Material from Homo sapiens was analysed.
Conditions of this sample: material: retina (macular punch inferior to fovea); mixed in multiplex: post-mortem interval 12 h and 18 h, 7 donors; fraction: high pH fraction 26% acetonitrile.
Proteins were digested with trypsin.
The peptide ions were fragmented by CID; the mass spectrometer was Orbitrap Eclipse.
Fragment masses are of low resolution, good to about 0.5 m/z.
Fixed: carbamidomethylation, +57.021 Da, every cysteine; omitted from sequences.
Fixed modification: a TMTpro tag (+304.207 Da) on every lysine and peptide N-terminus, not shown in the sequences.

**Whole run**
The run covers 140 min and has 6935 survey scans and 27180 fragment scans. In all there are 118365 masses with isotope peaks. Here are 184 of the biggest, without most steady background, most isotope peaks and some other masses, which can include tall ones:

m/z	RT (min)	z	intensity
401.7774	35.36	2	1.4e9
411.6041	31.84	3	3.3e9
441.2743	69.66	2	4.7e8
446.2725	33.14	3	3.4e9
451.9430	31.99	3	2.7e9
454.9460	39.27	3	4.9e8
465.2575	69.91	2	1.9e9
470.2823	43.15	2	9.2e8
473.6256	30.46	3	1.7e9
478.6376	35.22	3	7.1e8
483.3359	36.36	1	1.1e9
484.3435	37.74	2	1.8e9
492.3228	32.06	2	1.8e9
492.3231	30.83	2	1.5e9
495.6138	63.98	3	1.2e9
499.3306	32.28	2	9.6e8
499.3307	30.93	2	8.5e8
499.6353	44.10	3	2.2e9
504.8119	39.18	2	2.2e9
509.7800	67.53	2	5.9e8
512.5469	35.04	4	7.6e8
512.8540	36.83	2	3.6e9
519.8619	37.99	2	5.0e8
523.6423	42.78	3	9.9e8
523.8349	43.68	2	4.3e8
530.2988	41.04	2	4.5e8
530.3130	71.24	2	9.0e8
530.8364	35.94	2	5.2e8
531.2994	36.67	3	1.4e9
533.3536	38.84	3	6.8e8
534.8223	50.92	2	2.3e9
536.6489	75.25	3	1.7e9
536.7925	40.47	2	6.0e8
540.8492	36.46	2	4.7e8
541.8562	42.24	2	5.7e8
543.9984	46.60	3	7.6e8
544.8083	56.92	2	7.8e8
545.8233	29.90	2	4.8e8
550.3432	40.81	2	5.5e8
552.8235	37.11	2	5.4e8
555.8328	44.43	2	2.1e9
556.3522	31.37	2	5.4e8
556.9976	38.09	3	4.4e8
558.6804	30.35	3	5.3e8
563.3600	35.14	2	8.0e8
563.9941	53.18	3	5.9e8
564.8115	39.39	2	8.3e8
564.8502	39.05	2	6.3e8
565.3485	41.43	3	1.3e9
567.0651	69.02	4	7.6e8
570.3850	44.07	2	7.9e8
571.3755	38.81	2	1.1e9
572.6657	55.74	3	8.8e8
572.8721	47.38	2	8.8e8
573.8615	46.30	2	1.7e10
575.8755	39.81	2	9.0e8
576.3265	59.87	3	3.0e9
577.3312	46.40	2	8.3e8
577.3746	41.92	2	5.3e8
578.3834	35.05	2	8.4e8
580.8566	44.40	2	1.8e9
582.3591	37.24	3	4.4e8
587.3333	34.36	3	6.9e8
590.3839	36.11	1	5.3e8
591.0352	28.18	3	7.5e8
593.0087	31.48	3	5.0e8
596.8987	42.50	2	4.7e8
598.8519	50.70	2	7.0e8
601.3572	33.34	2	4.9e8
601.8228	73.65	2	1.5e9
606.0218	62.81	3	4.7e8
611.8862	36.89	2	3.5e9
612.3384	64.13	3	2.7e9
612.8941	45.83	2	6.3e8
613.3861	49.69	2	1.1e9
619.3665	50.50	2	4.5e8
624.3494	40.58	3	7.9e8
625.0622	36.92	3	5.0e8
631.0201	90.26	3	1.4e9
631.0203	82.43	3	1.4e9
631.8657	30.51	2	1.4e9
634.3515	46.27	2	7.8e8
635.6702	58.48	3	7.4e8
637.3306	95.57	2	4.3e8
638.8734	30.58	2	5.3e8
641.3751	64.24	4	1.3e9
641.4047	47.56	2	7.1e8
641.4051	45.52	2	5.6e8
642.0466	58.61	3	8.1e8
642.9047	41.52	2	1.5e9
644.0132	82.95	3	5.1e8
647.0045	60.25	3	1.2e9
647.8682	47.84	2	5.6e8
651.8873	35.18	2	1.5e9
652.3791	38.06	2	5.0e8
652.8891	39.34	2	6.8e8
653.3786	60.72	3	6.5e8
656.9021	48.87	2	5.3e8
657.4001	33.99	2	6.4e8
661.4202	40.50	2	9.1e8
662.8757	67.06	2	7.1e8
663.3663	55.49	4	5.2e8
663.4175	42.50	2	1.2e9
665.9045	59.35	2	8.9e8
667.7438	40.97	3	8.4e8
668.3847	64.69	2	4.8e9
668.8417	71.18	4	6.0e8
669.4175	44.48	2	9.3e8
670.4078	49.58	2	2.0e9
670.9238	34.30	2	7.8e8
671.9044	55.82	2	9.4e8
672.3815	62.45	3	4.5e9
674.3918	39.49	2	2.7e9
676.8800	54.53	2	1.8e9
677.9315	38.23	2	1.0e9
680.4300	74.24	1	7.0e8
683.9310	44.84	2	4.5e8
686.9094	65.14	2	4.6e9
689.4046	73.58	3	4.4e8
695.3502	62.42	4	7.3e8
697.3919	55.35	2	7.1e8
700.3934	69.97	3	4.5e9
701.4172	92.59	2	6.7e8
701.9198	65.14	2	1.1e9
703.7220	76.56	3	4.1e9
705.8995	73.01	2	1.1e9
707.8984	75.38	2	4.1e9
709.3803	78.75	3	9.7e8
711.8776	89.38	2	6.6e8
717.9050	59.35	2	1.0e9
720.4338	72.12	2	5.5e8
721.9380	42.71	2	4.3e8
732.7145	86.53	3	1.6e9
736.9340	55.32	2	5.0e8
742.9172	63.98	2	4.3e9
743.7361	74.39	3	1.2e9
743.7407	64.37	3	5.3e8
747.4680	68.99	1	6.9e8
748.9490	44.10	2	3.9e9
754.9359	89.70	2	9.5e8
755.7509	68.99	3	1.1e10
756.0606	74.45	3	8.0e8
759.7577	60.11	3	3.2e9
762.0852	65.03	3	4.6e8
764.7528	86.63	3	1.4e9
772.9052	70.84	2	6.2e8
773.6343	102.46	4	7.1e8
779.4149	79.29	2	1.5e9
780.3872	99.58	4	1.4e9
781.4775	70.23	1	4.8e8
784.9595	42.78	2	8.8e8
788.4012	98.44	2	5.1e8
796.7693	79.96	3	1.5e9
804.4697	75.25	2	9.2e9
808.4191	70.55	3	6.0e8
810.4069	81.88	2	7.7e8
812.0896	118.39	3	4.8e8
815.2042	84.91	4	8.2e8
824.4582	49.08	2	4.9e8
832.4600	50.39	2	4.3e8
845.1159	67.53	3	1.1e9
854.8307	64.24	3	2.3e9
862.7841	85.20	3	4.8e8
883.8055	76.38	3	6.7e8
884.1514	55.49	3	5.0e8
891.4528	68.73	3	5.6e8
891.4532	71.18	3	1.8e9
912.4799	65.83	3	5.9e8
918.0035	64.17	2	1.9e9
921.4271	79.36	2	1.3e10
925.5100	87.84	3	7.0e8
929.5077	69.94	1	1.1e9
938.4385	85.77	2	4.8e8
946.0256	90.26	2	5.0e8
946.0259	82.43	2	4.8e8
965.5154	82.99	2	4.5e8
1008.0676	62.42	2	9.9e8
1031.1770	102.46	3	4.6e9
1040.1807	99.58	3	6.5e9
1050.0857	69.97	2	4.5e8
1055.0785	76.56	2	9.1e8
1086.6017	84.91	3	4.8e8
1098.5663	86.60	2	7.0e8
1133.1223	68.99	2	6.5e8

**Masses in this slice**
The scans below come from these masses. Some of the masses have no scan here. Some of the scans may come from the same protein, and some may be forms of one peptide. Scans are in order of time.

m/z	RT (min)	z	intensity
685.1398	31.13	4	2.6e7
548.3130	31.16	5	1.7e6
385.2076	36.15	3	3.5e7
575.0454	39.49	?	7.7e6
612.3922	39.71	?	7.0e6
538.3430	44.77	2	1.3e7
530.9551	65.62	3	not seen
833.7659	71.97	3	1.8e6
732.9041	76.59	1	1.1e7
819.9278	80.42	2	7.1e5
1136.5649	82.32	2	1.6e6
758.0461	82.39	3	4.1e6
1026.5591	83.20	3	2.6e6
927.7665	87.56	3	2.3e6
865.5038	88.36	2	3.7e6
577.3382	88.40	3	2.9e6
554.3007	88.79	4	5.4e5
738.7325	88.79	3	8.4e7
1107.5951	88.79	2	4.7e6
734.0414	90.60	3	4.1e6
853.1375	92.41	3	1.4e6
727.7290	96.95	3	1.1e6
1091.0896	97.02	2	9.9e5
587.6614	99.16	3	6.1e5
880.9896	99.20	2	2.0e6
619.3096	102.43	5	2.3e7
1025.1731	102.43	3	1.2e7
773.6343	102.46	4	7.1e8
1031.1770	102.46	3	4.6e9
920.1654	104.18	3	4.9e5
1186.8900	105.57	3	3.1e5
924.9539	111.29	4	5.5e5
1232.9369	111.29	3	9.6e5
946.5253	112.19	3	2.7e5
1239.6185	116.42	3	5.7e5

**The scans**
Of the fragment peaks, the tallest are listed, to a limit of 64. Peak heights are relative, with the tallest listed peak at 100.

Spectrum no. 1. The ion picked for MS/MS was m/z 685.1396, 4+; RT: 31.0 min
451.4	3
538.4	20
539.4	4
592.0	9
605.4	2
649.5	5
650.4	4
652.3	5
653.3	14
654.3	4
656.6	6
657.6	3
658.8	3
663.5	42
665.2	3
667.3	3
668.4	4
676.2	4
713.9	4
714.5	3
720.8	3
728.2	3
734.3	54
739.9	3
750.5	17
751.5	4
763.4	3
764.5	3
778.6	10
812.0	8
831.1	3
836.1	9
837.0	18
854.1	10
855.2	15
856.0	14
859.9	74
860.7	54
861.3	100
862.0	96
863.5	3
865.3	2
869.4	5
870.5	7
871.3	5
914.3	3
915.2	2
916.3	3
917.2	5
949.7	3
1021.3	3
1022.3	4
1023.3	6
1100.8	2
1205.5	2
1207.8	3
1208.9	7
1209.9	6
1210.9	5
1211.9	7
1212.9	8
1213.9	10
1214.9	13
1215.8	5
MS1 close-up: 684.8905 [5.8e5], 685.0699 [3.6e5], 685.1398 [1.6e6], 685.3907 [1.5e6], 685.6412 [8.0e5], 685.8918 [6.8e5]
Candidate: SEENTKEEKPDSK (prob. 99%)
From: Hsc70-interacting protein (ST13, P50502) (or a close relative)
Peak annotations:
ion	m/z
y(1)	451.4
y(2)	538.4
y(2) iso1	539.4
y(5)^2+	592.0
b(6)^2+	649.5
y(3)	653.3
y(3) iso1	654.3
y(6)^2+	656.6
b(9)^3+	663.5
b(7)^2+	713.9
b(11)^3+	734.3
y(4)	750.5
y(4) iso1	751.5
b(4)	764.5
b(8)^2+	778.6
b(5)	865.3

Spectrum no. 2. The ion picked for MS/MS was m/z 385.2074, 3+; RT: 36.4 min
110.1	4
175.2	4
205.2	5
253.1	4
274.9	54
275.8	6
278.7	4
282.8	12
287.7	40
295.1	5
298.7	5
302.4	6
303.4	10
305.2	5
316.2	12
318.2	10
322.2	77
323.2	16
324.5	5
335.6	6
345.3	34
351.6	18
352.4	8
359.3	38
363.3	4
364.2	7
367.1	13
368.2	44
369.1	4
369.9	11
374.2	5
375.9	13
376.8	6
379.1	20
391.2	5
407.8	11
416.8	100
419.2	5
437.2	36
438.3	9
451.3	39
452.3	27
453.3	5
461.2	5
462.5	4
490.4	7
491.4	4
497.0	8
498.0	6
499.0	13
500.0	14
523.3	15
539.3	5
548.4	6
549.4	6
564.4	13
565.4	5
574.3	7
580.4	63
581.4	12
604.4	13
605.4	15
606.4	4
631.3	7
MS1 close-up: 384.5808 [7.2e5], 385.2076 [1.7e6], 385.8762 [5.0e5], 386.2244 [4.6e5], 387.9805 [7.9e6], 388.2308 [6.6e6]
Candidate: FAGHN[+0.9840]FR (prob. 99%)
From: Gamma-enolase (ENO2, P09104)
Peak annotations:
ion	m/z
immonium H	110.1
y(1)	175.2
y(4)^2+	287.7
y(5)^2+	316.2
y(2)	322.2
y(6)^2+	351.6
b(4)^2+	359.3
b(5)-H2O^2+	407.8
b(5)^2+	416.8
y(3)-H2O	419.2
y(3)	437.2
y(3) iso1	438.3
b(6)^2+	490.4
b(2)	523.3
y(4)	574.3
b(3)	580.4
b(3) iso1	581.4
y(5)	631.3

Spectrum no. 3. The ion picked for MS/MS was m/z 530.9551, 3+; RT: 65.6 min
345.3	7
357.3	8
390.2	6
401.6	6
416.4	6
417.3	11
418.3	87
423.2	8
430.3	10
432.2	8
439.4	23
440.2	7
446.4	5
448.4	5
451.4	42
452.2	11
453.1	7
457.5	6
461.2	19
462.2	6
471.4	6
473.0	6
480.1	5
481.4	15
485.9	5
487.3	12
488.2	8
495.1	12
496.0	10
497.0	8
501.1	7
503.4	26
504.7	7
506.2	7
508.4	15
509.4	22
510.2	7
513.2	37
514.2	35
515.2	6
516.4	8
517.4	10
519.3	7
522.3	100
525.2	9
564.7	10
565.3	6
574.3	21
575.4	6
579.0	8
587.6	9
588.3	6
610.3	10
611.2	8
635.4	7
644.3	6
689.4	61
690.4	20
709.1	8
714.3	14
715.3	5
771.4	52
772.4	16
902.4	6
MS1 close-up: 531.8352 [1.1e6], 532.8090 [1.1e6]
Candidate: not identified

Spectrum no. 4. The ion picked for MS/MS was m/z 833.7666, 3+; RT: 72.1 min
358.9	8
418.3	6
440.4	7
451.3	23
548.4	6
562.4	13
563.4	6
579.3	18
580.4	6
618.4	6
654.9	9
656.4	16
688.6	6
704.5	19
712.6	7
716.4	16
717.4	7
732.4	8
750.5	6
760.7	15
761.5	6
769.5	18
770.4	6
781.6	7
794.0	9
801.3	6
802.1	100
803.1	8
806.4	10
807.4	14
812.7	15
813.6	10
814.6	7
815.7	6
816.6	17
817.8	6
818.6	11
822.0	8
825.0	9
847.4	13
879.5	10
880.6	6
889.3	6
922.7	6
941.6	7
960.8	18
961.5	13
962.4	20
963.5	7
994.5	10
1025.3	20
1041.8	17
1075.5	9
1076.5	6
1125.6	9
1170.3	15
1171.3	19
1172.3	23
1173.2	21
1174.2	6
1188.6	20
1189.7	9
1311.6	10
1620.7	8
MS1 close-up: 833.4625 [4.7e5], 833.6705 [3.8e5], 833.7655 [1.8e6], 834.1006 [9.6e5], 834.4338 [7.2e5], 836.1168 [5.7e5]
Candidate: IAENN[+0.9840]DLLWMDYHQK (prob. 90%); or IAEN[+0.9840]NDLLWMDYHQK (prob. 5%)
The doubt is over which residue is modified.
From: Myc box-dependent-interacting protein 1 (BIN1, O00499)
Peak annotations (best match):
ion	m/z
y(3)^2+	358.9
b(1)	418.3
y(4)^2+	440.4
y(1)	451.3
y(2)-NH3	562.4
y(2)	579.3
y(2) iso1	580.4
b(3)	618.4
y(7)^2+	656.4
y(3)	716.4
y(3) iso1	717.4
b(4)	732.4
y(9)^2+	769.5
b(11)-H2O^2+	802.1
b(5)	847.4
y(4)	879.5
y(4) iso1	880.6
y(12)^2+	941.6
b(13)^2+	960.8
b(6)	962.4
b(6) iso1	963.5
y(5)	994.5
b(14)^2+	1025.3
y(14)^2+	1041.8
b(7)	1075.5
b(7) iso1	1076.5
y(6)	1125.6
b(8)	1188.6
b(8) iso1	1189.7
y(7)	1311.6
b(11)	1620.7

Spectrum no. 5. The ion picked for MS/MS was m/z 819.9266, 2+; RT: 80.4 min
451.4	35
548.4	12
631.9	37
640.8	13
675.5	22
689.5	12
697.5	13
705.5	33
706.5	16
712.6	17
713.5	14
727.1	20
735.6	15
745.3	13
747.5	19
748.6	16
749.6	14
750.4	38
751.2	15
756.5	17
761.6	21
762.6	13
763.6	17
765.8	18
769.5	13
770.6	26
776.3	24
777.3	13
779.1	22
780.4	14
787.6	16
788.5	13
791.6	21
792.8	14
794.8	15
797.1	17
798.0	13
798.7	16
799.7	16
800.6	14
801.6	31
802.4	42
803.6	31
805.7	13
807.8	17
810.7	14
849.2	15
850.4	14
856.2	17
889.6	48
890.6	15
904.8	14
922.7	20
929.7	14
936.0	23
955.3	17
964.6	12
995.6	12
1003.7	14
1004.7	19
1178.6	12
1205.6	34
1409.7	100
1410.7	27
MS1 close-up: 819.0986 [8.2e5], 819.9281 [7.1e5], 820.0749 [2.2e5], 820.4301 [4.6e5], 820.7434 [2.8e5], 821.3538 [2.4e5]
Candidate: DGVVTIGCVGFPN (prob. 45%)
From: Guanine nucleotide-binding protein-like 1 (GNL1, P36915), if the peptide is right
Peak annotations:
ion	m/z
a(3)	548.4
b(4)	675.5
y(7)	750.4
y(7) iso1	751.2
b(5)	776.3
b(5) iso1	777.3
b(6)	889.6
b(6) iso1	890.6
y(9)	964.6
b(9)	1205.6
b(11)	1409.7
b(11) iso1	1410.7

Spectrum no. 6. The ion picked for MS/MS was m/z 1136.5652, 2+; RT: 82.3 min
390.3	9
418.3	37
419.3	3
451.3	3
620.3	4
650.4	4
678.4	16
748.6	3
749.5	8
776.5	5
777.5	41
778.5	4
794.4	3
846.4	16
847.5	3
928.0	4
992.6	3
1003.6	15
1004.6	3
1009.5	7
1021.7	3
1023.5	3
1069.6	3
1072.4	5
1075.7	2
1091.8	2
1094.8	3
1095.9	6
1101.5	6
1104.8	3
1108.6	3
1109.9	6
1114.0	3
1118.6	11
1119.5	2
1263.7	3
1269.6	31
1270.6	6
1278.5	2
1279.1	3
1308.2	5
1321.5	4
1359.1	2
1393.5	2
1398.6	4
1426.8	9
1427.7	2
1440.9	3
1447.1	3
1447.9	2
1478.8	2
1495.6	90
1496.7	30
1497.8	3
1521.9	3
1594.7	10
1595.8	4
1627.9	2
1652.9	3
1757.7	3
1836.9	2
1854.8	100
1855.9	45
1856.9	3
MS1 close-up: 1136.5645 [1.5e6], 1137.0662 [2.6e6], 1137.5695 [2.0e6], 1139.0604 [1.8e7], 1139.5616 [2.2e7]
Candidate: LPYVPEPYYPESGWDR (prob. 99%)
From: Complex I assembly factor TIMMDC1, mitochondrial (TIMMDC1, Q9NPL8)
Peak annotations:
ion	m/z
a(1)	390.3
b(1)	418.3
b(1) iso1	419.3
y(5)	620.3
a(3)	650.4
b(3)	678.4
y(12)^2+	748.6
a(4)	749.5
b(4)	777.5
b(4) iso1	778.5
y(7)	846.4
y(7) iso1	847.5
y(15)^2+	928.0
b(6)	1003.6
b(6) iso1	1004.6
y(8)	1009.5
b(8)	1263.7
y(10)	1269.6
y(10) iso1	1270.6
y(11)	1398.6
b(9)	1426.8
b(9) iso1	1427.7
y(12)	1495.6
y(12) iso1	1496.7
y(13)	1594.7
y(13) iso1	1595.8
b(11)	1652.9
y(14)	1757.7
y(15)-H2O	1836.9
y(15)	1854.8
y(15) iso1	1855.9

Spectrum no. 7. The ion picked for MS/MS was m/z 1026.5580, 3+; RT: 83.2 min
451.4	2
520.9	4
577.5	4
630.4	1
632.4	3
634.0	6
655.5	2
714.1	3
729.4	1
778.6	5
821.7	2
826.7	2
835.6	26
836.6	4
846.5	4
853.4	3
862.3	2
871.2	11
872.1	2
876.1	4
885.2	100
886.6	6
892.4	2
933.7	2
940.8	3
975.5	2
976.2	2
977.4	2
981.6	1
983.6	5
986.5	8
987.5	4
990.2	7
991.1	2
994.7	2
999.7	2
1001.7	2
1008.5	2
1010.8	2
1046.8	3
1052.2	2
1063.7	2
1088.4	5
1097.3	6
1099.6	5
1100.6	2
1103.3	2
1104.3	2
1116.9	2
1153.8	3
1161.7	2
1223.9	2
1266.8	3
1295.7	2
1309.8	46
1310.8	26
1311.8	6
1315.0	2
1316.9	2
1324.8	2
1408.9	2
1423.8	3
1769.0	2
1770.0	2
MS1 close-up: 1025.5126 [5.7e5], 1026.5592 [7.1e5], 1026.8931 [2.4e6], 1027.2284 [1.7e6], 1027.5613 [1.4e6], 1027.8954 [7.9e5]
Candidate: VIDVDHGIICENVPIITPAGEVVASR (prob. 99%)
From: ATP-binding cassette sub-family D member 2 (ABCD2, Q9UBJ2)
Peak annotations:
ion	m/z
b(7)^2+	520.9
b(8)^2+	577.5
b(3)	632.4
b(9)^2+	634.0
b(10)^2+	714.1
b(11)^2+	778.6
b(12)^2+	835.6
b(5)	846.5
b(13)-H2O^2+	876.1
b(13)^2+	885.2
b(14)^2+	933.7
b(6)	983.6
y(10)	986.5
y(10) iso1	987.5
b(15)^2+	990.2
y(19)-H2O^2+	1010.8
b(16)^2+	1046.8
b(17)^2+	1097.3
y(11)	1099.6
y(11) iso1	1100.6
b(8)	1153.8
y(23)^2+	1223.9
b(9)	1266.8
y(13)	1309.8
y(13) iso1	1310.8
b(13)	1769.0
b(13) iso1	1770.0

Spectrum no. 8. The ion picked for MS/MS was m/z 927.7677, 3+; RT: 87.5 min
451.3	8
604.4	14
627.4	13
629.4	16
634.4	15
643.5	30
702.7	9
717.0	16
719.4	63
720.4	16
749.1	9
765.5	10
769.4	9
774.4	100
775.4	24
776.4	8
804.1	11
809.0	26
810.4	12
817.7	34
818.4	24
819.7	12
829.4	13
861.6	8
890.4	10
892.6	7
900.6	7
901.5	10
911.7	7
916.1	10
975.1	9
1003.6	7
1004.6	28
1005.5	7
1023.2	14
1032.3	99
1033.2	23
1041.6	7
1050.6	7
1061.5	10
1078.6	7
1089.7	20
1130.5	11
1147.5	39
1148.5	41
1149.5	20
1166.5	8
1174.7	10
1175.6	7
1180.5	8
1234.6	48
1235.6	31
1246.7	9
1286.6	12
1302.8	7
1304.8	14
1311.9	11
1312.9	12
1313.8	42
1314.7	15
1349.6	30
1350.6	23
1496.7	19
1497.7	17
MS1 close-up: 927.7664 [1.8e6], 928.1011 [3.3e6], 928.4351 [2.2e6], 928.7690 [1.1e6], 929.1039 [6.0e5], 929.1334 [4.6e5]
Candidate: EGLN[+0.9840]GGGGGGSHFDSPFEFGFTFR (prob. 98%)
From: DnaJ homolog subfamily B member 6 (DNAJB6, O75190)
Peak annotations:
ion	m/z
b(3)	604.4
y(5)	627.4
b(12)-H2O^2+	634.4
b(12)^2+	643.5
b(13)^2+	717.0
b(4)	719.4
b(4) iso1	720.4
y(12)^2+	749.1
b(14)-H2O^2+	765.5
y(6)	774.4
y(6) iso1	775.4
b(5)	776.4
b(15)-H2O^2+ or y(13)-NH3^2+	809.0
y(13)^2+	817.7
b(7)	890.4
y(18)^2+	975.1
y(19)^2+	1003.6
b(9) or b(18)^2+	1004.6
y(20)^2+	1032.3
y(8)	1050.6
b(10)	1061.5
y(21)^2+	1089.7
b(11)-H2O or y(9)-NH3	1130.5
y(9)	1147.5
b(11)	1148.5
b(11) iso1	1149.5
y(23)^2+	1174.7
b(21)^2+	1180.5
y(10)	1234.6
y(10) iso1	1235.6
y(11)	1349.6
y(11) iso1	1350.6
y(12)	1496.7
y(12) iso1	1497.7

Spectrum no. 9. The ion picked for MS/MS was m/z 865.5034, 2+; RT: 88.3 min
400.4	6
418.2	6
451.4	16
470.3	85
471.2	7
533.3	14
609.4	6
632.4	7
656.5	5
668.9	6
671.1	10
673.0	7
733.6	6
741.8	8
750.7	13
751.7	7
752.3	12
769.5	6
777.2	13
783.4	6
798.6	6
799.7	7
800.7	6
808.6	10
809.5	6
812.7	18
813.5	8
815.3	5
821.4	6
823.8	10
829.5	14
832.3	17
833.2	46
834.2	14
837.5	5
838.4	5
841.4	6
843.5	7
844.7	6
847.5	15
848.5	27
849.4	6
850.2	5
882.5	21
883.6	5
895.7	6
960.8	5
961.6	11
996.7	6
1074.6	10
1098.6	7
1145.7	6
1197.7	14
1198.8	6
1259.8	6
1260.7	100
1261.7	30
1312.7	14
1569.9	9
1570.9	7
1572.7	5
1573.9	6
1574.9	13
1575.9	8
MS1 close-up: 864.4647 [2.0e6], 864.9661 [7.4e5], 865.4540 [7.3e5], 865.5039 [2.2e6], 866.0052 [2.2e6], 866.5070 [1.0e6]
Candidate: LDVTDLLADPVVR (prob. 99%)
From: Stearoyl-CoA desaturase 5 (SCD5, Q86SK9)
Peak annotations:
ion	m/z
b(1)	418.2
y(4)	470.3
y(4) iso1	471.2
b(2)	533.3
b(3)	632.4
b(4)	733.6
y(7)-NH3	752.3
y(7)	769.5
b(5)	848.5
b(5) iso1	849.4
y(8)	882.5
y(8) iso1	883.6
b(6)	961.6
b(7)	1074.6
y(10)	1098.6
b(8)	1145.7
y(11)	1197.7
y(11) iso1	1198.8
b(9)	1260.7
b(9) iso1	1261.7
y(12)	1312.7

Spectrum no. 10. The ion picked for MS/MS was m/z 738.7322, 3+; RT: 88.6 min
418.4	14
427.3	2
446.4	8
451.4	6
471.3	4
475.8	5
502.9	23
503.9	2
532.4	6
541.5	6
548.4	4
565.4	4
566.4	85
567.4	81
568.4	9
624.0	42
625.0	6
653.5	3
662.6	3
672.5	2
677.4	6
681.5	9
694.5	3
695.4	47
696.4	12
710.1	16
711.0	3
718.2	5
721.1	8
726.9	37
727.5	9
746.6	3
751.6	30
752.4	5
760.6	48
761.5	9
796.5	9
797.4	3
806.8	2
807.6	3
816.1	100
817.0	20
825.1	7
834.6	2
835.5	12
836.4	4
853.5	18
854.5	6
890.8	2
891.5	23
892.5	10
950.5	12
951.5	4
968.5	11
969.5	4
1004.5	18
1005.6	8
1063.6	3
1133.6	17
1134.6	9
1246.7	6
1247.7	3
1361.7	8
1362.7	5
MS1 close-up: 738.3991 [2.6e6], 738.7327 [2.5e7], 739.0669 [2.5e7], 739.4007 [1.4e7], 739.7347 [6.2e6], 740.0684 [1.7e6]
Candidate: LDNLMLELDGTEN[+0.9840]K (prob. 98%)
From: Gamma-enolase (ENO2, P09104)
Peak annotations:
ion	m/z
b(1)	418.4
y(5)^2+	427.3
b(5)^2+	446.4
y(1)	451.4
b(6)^2+	502.9
y(7)^2+	541.5
y(2)-H2O	548.4
y(2)	566.4
b(8)^2+	624.0
y(9)^2+	662.6
b(9)-H2O^2+	672.5
y(3)-H2O	677.4
b(9)^2+	681.5
y(3)	695.4
y(3) iso1	696.4
b(10)^2+	710.1
b(11)-H2O^2+	751.6
b(11)^2+ or b(4)	760.6
y(4)	796.5
y(4) iso1	797.4
b(12)-H2O^2+	816.1
b(12)^2+	825.1
y(5)-H2O	835.5
y(5)	853.5
y(5) iso1	854.5
b(5)	891.5
b(5) iso1	892.5
y(6)-H2O	950.5
y(6)	968.5
y(6) iso1	969.5
b(6)	1004.5
b(6) iso1	1005.6
y(7)-H2O	1063.6
b(7)	1133.6
b(7) iso1	1134.6
b(8)	1246.7
b(8) iso1	1247.7
b(9)	1361.7
b(9) iso1	1362.7

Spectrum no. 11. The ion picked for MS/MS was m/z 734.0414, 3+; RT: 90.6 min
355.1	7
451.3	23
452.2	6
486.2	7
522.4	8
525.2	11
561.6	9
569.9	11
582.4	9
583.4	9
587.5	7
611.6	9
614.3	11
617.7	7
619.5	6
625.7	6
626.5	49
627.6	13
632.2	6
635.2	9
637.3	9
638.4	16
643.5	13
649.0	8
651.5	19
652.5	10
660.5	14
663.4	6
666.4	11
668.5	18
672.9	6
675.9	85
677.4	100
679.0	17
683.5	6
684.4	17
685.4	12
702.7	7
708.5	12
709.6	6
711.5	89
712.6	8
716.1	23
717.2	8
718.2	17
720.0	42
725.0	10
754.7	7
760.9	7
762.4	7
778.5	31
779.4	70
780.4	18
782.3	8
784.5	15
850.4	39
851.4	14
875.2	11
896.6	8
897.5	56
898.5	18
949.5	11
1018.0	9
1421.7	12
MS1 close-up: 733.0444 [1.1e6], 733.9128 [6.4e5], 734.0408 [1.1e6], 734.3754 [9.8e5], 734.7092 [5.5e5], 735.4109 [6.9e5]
Candidate: LGYVCPQEVAPM[+15.9949]LQQF (prob. 70%); or LGYVCPQEVAP[+15.9949]MLQQF (prob. 20%)
The doubt is over which residue is modified.
From: Transportin-1 (TNPO1, Q92973) (or a close relative)
Peak annotations (best match):
ion	m/z
b(8)^2+	626.5
b(3)	638.4
b(9)^2+	675.9
b(10)^2+	711.5
y(6)-NH3	762.4
y(6)	779.4
y(6) iso1	780.4
y(7)	850.4
y(7) iso1	851.4
b(5)	897.5
b(5) iso1	898.5
y(8)	949.5
b(15)^2+	1018.0
b(10)	1421.7

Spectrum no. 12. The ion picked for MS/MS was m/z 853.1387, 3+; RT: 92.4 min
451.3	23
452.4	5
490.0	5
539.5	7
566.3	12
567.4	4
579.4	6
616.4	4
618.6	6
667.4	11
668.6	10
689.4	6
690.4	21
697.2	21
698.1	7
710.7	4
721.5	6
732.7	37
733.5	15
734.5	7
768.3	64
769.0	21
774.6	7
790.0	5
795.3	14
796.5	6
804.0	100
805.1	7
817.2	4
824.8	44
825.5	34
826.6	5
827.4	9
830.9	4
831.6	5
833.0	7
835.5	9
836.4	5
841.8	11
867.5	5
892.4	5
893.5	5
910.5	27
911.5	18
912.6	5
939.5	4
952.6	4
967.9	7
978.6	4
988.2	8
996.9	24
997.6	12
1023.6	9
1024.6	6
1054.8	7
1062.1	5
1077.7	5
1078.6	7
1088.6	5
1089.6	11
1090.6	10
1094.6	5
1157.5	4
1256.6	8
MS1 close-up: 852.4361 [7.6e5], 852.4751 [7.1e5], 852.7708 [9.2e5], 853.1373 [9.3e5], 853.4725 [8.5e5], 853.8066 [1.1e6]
Candidate: AVVQYLVEEGAAIDQTDK (prob. 99%)
From: Protein TANC1 (TANC1, Q9C0D5)
Peak annotations:
ion	m/z
y(1)	451.3
y(1) iso1	452.4
y(2)	566.3
y(2) iso1	567.4
y(3)	667.4
b(10)^2+	697.2
b(11)^2+	732.7
b(12)^2+	768.3
b(13)^2+	824.8
y(5)	910.5
y(5) iso1	911.5
b(6)	978.6
b(16)^2+	996.9
y(6)	1023.6
y(6) iso1	1024.6
b(7)	1077.7
y(7)	1094.6

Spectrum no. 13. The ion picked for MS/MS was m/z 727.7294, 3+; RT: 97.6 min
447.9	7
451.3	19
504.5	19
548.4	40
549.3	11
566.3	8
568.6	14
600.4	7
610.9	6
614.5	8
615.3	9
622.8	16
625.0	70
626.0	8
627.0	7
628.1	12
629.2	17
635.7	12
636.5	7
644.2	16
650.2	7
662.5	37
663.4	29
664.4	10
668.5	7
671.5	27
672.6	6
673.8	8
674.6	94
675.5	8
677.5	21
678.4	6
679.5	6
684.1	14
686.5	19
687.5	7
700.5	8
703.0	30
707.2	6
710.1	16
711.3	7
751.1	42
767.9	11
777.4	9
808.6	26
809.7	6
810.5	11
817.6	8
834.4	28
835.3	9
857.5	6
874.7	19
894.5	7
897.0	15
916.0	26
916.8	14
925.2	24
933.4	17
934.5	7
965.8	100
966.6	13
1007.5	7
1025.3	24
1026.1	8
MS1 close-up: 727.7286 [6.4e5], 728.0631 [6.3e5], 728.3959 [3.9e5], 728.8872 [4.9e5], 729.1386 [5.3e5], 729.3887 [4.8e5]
Candidate: FTANVGIQIVGDDLTVTN (prob. 90%)
From: Gamma-enolase (ENO2, P09104)
Peak annotations:
ion	m/z
b(9)^2+	625.0
y(6)	662.5
b(10)^2+	674.6
b(11)^2+	703.0
y(7)	777.4
y(8)	834.4
y(8) iso1	835.3
b(14)^2+	874.7
b(6)	894.5
b(15)^2+	925.2
y(9)	933.4
y(9) iso1	934.5
b(16)-H2O^2+	965.8
b(7)	1007.5
b(17)^2+	1025.3

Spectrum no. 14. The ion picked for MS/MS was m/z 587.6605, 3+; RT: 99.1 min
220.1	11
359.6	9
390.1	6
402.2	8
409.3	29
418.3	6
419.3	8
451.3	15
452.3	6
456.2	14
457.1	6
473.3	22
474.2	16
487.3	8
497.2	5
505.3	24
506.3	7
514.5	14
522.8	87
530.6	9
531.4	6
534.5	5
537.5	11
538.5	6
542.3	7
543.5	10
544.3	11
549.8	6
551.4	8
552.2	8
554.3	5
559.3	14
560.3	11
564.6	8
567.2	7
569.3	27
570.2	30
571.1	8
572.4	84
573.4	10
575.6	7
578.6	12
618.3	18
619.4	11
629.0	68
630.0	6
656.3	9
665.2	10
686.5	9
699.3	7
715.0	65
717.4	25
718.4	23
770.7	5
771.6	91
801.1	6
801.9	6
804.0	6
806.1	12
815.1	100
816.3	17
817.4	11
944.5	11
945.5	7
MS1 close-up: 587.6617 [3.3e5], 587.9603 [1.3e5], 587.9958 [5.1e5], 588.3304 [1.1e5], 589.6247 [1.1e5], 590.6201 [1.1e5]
Candidate: DAQVVQVVLDGLSN (prob. 90%)
From: Importin subunit alpha-3 (KPNA4, O00629)
Peak annotations:
ion	m/z
y(2)	220.1
y(4)	390.1
b(2)-H2O or b(6)^2+	473.3
y(5)	505.3
y(5) iso1	506.3
b(7)^2+	522.8
b(8)^2+	572.4
y(6)	618.3
b(9)^2+	629.0
b(10)^2+	686.5
y(7)-H2O	699.3
b(11)^2+	715.0
y(7)	717.4
b(12)^2+	771.6
b(13)-H2O^2+	806.1
b(13)^2+	815.1
y(9)	944.5

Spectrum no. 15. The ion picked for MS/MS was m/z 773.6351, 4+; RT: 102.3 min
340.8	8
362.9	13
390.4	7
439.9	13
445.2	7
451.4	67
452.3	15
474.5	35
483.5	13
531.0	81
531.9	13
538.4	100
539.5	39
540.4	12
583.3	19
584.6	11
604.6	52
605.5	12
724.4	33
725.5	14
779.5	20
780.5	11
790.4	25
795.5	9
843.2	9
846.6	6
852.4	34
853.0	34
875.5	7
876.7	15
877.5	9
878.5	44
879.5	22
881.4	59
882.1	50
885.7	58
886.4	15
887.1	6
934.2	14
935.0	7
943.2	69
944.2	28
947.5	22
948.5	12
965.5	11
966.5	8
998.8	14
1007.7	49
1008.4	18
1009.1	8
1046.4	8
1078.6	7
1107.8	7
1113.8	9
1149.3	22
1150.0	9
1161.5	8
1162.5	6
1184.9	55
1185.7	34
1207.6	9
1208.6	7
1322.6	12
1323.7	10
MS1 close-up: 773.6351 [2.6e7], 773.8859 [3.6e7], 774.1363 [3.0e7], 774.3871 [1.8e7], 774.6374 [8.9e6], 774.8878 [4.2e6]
Candidate: DYPVVSIEDPFDQDDWAAWSK (prob. 99%)
From: Gamma-enolase (ENO2, P09104)
Peak annotations:
ion	m/z
b(3)^2+	340.8
y(3)^2+	362.9
b(4)^2+	390.4
b(5)^2+	439.9
y(1)	451.4
y(1) iso1	452.3
b(6)^2+	483.5
y(2)	538.4
y(2) iso1	539.5
b(2)	583.3
y(3)	724.4
y(3) iso1	725.5
b(4)	779.5
b(4) iso1	780.5
y(4)	795.5
y(12)-H2O^2+	876.7
b(5)	878.5
b(5) iso1	879.5
y(12)^2+	885.7
y(13)-H2O^2+	934.2
y(13)^2+	943.2
b(6)-H2O	947.5
b(6)-H2O iso1	948.5
b(6)	965.5
b(6) iso1	966.5
y(14)^2+	1007.7
b(7)	1078.6
y(16)^2+	1107.8
b(16)^2+	1113.8
b(17)^2+	1149.3
b(18)^2+	1184.9
b(8)	1207.6
b(8) iso1	1208.6
b(9)	1322.6
b(9) iso1	1323.7

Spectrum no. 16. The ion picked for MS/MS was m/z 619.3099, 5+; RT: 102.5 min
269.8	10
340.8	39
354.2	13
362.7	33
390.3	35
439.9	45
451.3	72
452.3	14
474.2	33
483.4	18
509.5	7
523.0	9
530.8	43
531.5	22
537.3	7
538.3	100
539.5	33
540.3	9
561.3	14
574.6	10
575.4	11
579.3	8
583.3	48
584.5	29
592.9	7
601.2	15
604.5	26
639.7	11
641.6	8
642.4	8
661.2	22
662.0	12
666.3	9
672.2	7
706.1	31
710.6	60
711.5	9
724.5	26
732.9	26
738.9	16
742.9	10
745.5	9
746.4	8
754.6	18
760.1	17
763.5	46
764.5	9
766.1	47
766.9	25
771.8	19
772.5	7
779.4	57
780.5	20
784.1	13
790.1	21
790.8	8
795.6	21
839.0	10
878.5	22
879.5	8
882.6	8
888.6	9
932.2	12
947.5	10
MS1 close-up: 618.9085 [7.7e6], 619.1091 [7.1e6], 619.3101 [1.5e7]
Candidate: DYPVVSIEDPFDQDDWAAWSK isolated at M+1 (prob. 99%)
From: Gamma-enolase (ENO2, P09104)
Peak annotations:
ion	m/z
y(2)^2+	269.8
y(3)^2+	362.7
y(1)	451.3
y(1) iso1	452.3
y(2)	538.3
y(2) iso1	539.5
b(2)	583.3
y(9)^2+	706.1
b(10)^2+	710.6
y(3)	724.5
y(10)^2+	763.5
b(4)	779.4
b(4) iso1	780.5
b(11)^2+	784.1
y(4)	795.6
b(5)	878.5
b(5) iso1	879.5
b(6)-H2O	947.5

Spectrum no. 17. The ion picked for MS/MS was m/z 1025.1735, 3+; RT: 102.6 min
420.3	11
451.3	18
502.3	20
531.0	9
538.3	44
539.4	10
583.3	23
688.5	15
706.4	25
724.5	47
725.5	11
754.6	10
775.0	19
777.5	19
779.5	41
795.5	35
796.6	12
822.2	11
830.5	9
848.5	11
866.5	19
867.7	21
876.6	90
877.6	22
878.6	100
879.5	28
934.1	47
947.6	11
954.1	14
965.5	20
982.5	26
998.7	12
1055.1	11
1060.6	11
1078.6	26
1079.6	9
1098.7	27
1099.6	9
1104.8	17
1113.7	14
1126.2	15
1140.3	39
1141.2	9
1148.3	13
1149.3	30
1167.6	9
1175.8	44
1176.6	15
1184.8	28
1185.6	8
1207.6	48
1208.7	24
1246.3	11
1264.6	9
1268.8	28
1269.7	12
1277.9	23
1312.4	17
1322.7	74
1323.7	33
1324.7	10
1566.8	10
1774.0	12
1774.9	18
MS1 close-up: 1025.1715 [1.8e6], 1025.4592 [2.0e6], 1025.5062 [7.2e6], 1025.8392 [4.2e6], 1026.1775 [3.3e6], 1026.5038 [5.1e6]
Against scan 15, this peptide measures about 18.01 Da lighter. The peaks in common include scan 15's b(6), b(7), b(8), b(9), y(1), y(2), y(3) and y(4). Moved by the same mass, divided by the ion's charge: scan 15's b(16)^2+ to 1104.8, b(17)^2+ to 1140.3, b(18)^2+ to 1175.8, y(12)^2+ to 876.6, y(13)^2+ to 934.1.
Candidate: DYPVVSIEDPFDQD[-18.0106]DWAAWSK (prob. 55%); or DYPVVSIEDPFD[-18.0106]QDDWAAWSK (prob. 25%); or DYPVVSIEDPFDQDD[-18.0106]WAAWSK (prob. 5%)
The doubt is over which residue is modified.
From: Gamma-enolase (ENO2, P09104)
Peak annotations (best match):
ion	m/z
b(1)	420.3
y(1)	451.3
y(2)	538.3
y(2) iso1	539.4
b(2)	583.3
y(3)-H2O	706.4
y(3)	724.5
y(3) iso1	725.5
y(10)^2+	754.6
b(11)-H2O^2+	775.0
y(4)-H2O	777.5
b(4)	779.5
y(4)	795.5
y(4) iso1	796.6
y(5)-H2O	848.5
y(5)	866.5
y(12)^2+	876.6
b(5)	878.6
b(5) iso1	879.5
y(13)^2+	934.1
b(6)-H2O	947.6
b(14)^2+	954.1
b(6)	965.5
y(14)^2+	998.7
y(15)^2+	1055.1
b(7)-H2O	1060.6
b(7)	1078.6
b(7) iso1	1079.6
y(16)^2+	1098.7
b(16)^2+	1104.8
b(17)^2+	1140.3
y(17)^2+	1148.3
y(7)	1167.6
b(18)^2+	1175.8
b(8)	1207.6
b(8) iso1	1208.7
y(19)^2+	1246.3
y(8)	1264.6
b(19)^2+	1268.8
b(20)^2+	1312.4
b(9)	1322.7
b(9) iso1	1323.7
b(11)	1566.8

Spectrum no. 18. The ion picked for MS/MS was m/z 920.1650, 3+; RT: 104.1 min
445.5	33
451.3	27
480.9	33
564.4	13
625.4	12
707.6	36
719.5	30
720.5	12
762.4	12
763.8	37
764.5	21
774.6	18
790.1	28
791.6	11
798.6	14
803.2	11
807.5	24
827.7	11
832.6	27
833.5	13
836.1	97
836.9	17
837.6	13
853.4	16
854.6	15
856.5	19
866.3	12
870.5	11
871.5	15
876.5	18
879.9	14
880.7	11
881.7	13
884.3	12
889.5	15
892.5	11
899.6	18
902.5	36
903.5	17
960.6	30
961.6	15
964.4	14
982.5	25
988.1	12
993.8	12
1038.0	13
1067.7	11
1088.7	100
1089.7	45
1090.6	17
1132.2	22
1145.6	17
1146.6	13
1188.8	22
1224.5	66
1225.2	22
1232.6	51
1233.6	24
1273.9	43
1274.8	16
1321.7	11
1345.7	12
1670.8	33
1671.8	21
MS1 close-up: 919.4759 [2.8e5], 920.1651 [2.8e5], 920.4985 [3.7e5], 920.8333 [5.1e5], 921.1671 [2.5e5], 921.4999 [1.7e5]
Candidate: TLTVLGAQPDLLSYEDLELAVGH (prob. 99%)
From: MMS19 nucleotide excision repair protein homolog (MMS19, Q96T76)
Peak annotations:
ion	m/z
b(6)^2+	445.5
b(7)^2+	480.9
y(6)	625.4
b(11)^2+	707.6
b(4)	719.5
b(4) iso1	720.5
b(12)^2+	763.8
b(13)-H2O^2+	798.6
b(13)^2+	807.5
b(5)	832.6
b(5) iso1	833.5
y(15)^2+	836.1
y(8)	853.4
b(6)-H2O	871.5
b(6) or b(14)^2+	889.5
b(7)	960.6
b(7) iso1	961.6
y(18)^2+ or y(9)-H2O	964.4
y(9)	982.5
b(17)^2+	1067.7
b(8)	1088.7
b(8) iso1	1089.7
b(18)^2+	1132.2
y(10)	1145.6
y(10) iso1	1146.6
b(19)^2+	1188.8
b(20)^2+	1224.5
y(11)	1232.6
y(11) iso1	1233.6
b(21)^2+	1273.9
y(12)	1345.7
y(15)	1670.8
y(15) iso1	1671.8

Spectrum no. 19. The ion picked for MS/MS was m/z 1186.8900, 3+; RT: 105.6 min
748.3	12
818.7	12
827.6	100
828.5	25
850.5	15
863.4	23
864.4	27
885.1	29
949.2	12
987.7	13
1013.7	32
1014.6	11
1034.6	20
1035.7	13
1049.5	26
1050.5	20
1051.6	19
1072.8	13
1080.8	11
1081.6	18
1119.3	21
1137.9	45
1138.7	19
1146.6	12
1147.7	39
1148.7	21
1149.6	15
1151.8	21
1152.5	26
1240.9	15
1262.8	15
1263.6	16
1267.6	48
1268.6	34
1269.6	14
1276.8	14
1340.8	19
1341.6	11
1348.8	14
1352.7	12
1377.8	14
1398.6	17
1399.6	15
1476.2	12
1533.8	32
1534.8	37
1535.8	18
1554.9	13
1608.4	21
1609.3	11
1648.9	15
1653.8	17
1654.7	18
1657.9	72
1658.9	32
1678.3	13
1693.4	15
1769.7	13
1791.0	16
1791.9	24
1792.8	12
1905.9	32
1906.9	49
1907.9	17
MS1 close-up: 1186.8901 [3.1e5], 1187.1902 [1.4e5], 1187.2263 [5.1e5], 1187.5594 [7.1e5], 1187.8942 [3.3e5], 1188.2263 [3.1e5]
Candidate: VLDMTGLLDDGVEQDPGTMSMWDCTAAVAR (prob. 90%)
From: Leucine-rich repeat-containing protein 14 (LRRC14, Q15048)
Peak annotations:
ion	m/z
y(7)	748.3
y(15)^2+	827.6
y(8)	863.4
b(5)	864.4
y(16)^2+	885.1
y(17)^2+	949.2
y(18)^2+	1013.7
b(7)	1034.6
b(7) iso1	1035.7
y(9)	1049.5
y(9) iso1	1050.5
b(19)-H2O^2+	1137.9
b(19)^2+	1146.6
b(8)	1147.7
b(8) iso1	1148.7
b(9)	1262.8
y(11)	1267.6
y(11) iso1	1268.6
b(22)^2+	1348.8
b(10)	1377.8
y(12)	1398.6
y(12) iso1	1399.6
b(12)	1533.8
b(12) iso1	1534.8
y(15)	1653.8
y(15) iso1	1654.7
b(14)	1791.0
b(15)	1905.9

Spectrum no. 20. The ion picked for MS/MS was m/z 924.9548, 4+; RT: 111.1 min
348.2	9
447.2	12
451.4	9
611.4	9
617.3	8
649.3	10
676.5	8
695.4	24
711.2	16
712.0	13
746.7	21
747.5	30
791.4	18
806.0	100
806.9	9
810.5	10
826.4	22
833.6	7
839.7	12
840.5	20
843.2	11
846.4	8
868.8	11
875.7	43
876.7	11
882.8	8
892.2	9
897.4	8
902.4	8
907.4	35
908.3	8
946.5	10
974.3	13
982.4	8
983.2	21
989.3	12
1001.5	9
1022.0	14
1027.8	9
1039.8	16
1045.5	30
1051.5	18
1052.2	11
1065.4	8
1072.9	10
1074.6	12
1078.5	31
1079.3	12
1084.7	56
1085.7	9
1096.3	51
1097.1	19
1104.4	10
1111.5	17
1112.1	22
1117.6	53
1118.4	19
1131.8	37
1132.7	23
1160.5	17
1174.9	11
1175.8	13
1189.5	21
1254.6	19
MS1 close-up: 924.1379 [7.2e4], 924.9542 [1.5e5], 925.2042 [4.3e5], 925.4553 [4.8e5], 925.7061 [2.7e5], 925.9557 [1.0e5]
Candidate: DDNPSLQFEAAWALTNIASGTSEQTQAVVQSN (prob. 90%)
From: Importin subunit alpha-3 (KPNA4, O00629)
Peak annotations:
ion	m/z
y(3)	348.2
y(4)	447.2
y(6)	617.3
b(3)	649.3
b(5)	833.6
y(8)	846.4
b(13)^2+	875.7
b(6)	946.5
y(9)	974.3
b(15)^2+	982.4
b(16)^2+	1039.8
b(7)	1074.6
b(17)^2+	1096.3
b(18)^2+	1131.8
b(21)^2+	1254.6

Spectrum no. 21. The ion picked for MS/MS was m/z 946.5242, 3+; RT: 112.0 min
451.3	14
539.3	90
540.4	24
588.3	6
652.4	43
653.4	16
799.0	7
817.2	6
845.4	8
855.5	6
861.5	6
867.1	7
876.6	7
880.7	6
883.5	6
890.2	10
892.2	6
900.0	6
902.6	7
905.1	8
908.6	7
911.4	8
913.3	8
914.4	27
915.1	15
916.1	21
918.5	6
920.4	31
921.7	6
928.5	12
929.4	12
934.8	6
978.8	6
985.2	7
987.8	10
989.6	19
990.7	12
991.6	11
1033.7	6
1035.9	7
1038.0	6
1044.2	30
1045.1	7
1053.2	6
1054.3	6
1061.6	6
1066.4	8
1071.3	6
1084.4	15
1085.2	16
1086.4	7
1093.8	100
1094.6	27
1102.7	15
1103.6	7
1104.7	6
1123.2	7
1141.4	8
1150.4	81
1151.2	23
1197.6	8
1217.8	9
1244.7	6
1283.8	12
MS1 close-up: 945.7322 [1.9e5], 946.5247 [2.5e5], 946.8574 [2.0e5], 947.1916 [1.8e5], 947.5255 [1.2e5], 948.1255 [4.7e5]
Candidate: SLEELILDNNQLGDDLVLPGLPR (prob. 90%)
From: Leucine-rich melanocyte differentiation-associated protein (LRMDA, Q9H2I8)
Peak annotations:
ion	m/z
y(5)	539.3
y(5) iso1	540.4
y(6)	652.4
y(6) iso1	653.4
b(5)	876.6
y(17)-H2O^2+	916.1
b(15)^2+	987.8
b(6)	989.6
b(6) iso1	990.7
b(16)^2+	1044.2
b(17)^2+	1093.8
y(10)	1094.6
b(7)	1102.7
b(7) iso1	1103.6
b(18)-H2O^2+	1141.4
b(18)^2+	1150.4
b(8)	1217.8
b(21)^2+	1283.8

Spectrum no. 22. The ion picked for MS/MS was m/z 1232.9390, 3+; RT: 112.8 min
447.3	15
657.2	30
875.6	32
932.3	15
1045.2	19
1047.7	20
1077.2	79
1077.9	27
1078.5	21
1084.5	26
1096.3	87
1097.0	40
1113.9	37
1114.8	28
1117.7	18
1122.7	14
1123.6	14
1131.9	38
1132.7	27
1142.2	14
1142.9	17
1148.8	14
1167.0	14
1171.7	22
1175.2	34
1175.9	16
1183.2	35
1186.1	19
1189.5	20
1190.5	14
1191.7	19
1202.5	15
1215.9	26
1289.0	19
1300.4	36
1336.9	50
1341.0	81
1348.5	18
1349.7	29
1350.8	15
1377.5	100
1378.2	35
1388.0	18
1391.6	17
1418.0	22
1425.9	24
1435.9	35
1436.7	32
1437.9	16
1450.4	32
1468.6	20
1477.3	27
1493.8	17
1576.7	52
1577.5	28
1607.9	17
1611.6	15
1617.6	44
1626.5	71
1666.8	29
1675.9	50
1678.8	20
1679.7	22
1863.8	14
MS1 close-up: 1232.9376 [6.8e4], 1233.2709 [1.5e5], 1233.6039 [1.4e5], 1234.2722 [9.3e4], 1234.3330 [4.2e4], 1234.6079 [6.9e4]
The same neutral mass as scan 20, in a different charge state, but 2 min later. Recurring here: that scan's b(13)^2+, b(17)^2+, b(18)^2+ and y(4).
Candidate: DDNPSLQFEAAWALTNIASGTSEQTQAVVQSN (prob. 60%)
From: Importin subunit alpha-3 (KPNA4, O00629), if the peptide is right
Peak annotations:
ion	m/z
y(4)	447.3
b(13)^2+	875.6
b(17)^2+	1096.3
b(18)-H2O^2+	1122.7
b(18)^2+	1131.9
b(19)^2+	1175.2
y(13)	1348.5
y(14)	1435.9
b(27)^2+	1576.7
b(12)	1678.8
b(12) iso1	1679.7

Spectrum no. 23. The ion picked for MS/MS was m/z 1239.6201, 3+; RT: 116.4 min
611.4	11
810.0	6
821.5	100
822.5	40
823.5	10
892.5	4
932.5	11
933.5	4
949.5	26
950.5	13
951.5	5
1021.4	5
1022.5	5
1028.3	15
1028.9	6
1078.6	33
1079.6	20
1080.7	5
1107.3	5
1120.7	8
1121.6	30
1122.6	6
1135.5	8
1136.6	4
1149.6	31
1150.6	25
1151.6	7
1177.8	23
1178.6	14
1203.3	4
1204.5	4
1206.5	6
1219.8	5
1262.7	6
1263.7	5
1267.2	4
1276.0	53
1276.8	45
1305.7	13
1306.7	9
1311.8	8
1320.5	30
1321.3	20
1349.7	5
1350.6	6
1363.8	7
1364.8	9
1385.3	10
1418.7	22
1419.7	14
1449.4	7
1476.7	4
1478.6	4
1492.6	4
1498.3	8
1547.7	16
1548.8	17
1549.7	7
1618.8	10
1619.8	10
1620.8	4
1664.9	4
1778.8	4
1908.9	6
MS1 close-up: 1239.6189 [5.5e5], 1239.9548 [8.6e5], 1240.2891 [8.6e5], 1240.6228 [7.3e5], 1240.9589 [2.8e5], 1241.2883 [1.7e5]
Candidate: TQDQDENVALEACEFWLTLAEQPICK (prob. 99%)
From: Transportin-1 (TNPO1, Q92973)
Peak annotations:
ion	m/z
y(2)	611.4
y(4)	821.5
y(4) iso1	822.5
b(5)	892.5
y(5)-NH3	932.5
y(5)-NH3 iso1	933.5
y(5)	949.5
y(5) iso1	950.5
b(6)	1021.4
b(15)^2+	1028.3
y(6)	1078.6
y(6) iso1	1079.6
b(7)	1135.5
b(7) iso1	1136.6
y(7)	1149.6
y(7) iso1	1150.6
b(17)^2+	1177.8
y(8)	1262.7
y(8) iso1	1263.7
b(19)-H2O^2+	1276.0
b(9)	1305.7
b(9) iso1	1306.7
b(20)^2+	1320.5
y(9)	1363.8
b(10)	1418.7
b(10) iso1	1419.7
y(10)	1476.7
b(11)	1547.7
b(11) iso1	1548.8
b(12)	1618.8
b(12) iso1	1619.8
b(13)	1778.8

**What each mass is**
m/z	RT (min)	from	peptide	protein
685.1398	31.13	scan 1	SEENTKEEKPDSK	ST13 (or a close relative)
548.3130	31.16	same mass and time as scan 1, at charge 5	SEENTKEEKPDSK	ST13 (or a close relative)
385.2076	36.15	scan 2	FAGHN[+0.9840]FR	ENO2
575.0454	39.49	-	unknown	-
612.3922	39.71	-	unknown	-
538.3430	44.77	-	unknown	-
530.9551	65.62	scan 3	unknown	-
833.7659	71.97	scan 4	IAENN[+0.9840]DLLWMDYHQK (site uncertain)	BIN1
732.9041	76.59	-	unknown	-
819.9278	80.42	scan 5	DGVVTIGCVGFPN (only a guess)	GNL1, if the peptide is right
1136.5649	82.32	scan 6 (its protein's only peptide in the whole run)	LPYVPEPYYPESGWDR	TIMMDC1 (rests on one peptide)
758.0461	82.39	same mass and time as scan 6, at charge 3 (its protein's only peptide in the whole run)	LPYVPEPYYPESGWDR	TIMMDC1 (rests on one peptide)
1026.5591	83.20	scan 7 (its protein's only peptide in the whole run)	VIDVDHGIICENVPIITPAGEVVASR	ABCD2 (rests on one peptide)
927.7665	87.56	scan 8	EGLN[+0.9840]GGGGGGSHFDSPFEFGFTFR	DNAJB6
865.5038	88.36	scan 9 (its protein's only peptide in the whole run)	LDVTDLLADPVVR	SCD5 (rests on one peptide)
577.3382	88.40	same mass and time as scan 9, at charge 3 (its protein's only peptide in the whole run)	LDVTDLLADPVVR	SCD5 (rests on one peptide)
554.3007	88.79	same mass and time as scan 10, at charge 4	LDNLMLELDGTEN[+0.9840]K	ENO2
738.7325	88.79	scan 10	LDNLMLELDGTEN[+0.9840]K	ENO2
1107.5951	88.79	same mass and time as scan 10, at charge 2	LDNLMLELDGTEN[+0.9840]K	ENO2
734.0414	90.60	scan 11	LGYVCPQEVAPM[+15.9949]LQQF (site uncertain)	TNPO1 (or a close relative)
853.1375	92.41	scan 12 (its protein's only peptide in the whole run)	AVVQYLVEEGAAIDQTDK	TANC1 (rests on one peptide)
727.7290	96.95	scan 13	FTANVGIQIVGDDLTVTN	ENO2
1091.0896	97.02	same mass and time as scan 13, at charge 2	FTANVGIQIVGDDLTVTN	ENO2
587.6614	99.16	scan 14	DAQVVQVVLDGLSN	KPNA4
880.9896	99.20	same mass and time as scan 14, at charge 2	DAQVVQVVLDGLSN	KPNA4
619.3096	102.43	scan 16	DYPVVSIEDPFDQDDWAAWSK isolated at M+1	ENO2
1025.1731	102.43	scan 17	DYPVVSIEDPFDQD[-18.0106]DWAAWSK (site uncertain)	ENO2
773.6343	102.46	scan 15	DYPVVSIEDPFDQDDWAAWSK	ENO2
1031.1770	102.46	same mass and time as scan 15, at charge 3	DYPVVSIEDPFDQDDWAAWSK	ENO2
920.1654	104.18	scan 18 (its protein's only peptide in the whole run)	TLTVLGAQPDLLSYEDLELAVGH	MMS19 (rests on one peptide)
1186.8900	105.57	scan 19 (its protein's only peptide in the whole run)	VLDMTGLLDDGVEQDPGTMSMWDCTAAVAR	LRRC14 (rests on one peptide)
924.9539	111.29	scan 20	DDNPSLQFEAAWALTNIASGTSEQTQAVVQSN	KPNA4
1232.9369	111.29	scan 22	DDNPSLQFEAAWALTNIASGTSEQTQAVVQSN (uncertain)	KPNA4, if the peptide is right
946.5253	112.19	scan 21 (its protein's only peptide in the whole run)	SLEELILDNNQLGDDLVLPGLPR	LRMDA (rests on one peptide)
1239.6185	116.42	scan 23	TQDQDENVALEACEFWLTLAEQPICK	TNPO1

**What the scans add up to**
- Scans 2, 10, 13, 15, 16 and 17: 4 peptides of Gamma-enolase (ENO2, P09104). These scans cover residues 90-103, 286-324 and 423-429 of its 434 residues.
- Scans 11 and 23: 2 peptides of Transportin-1 (TNPO1, Q92973). These scans cover residues 273-298 and 786-801 of its 898 residues. 1 of the peptides could also come from a close relative.
- Scans 14 and 20: 2 peptides of Importin subunit alpha-3 (KPNA4, O00629). These scans cover residues 126-157 and 424-437 of its 521 residues. Scan 22 may belong here too.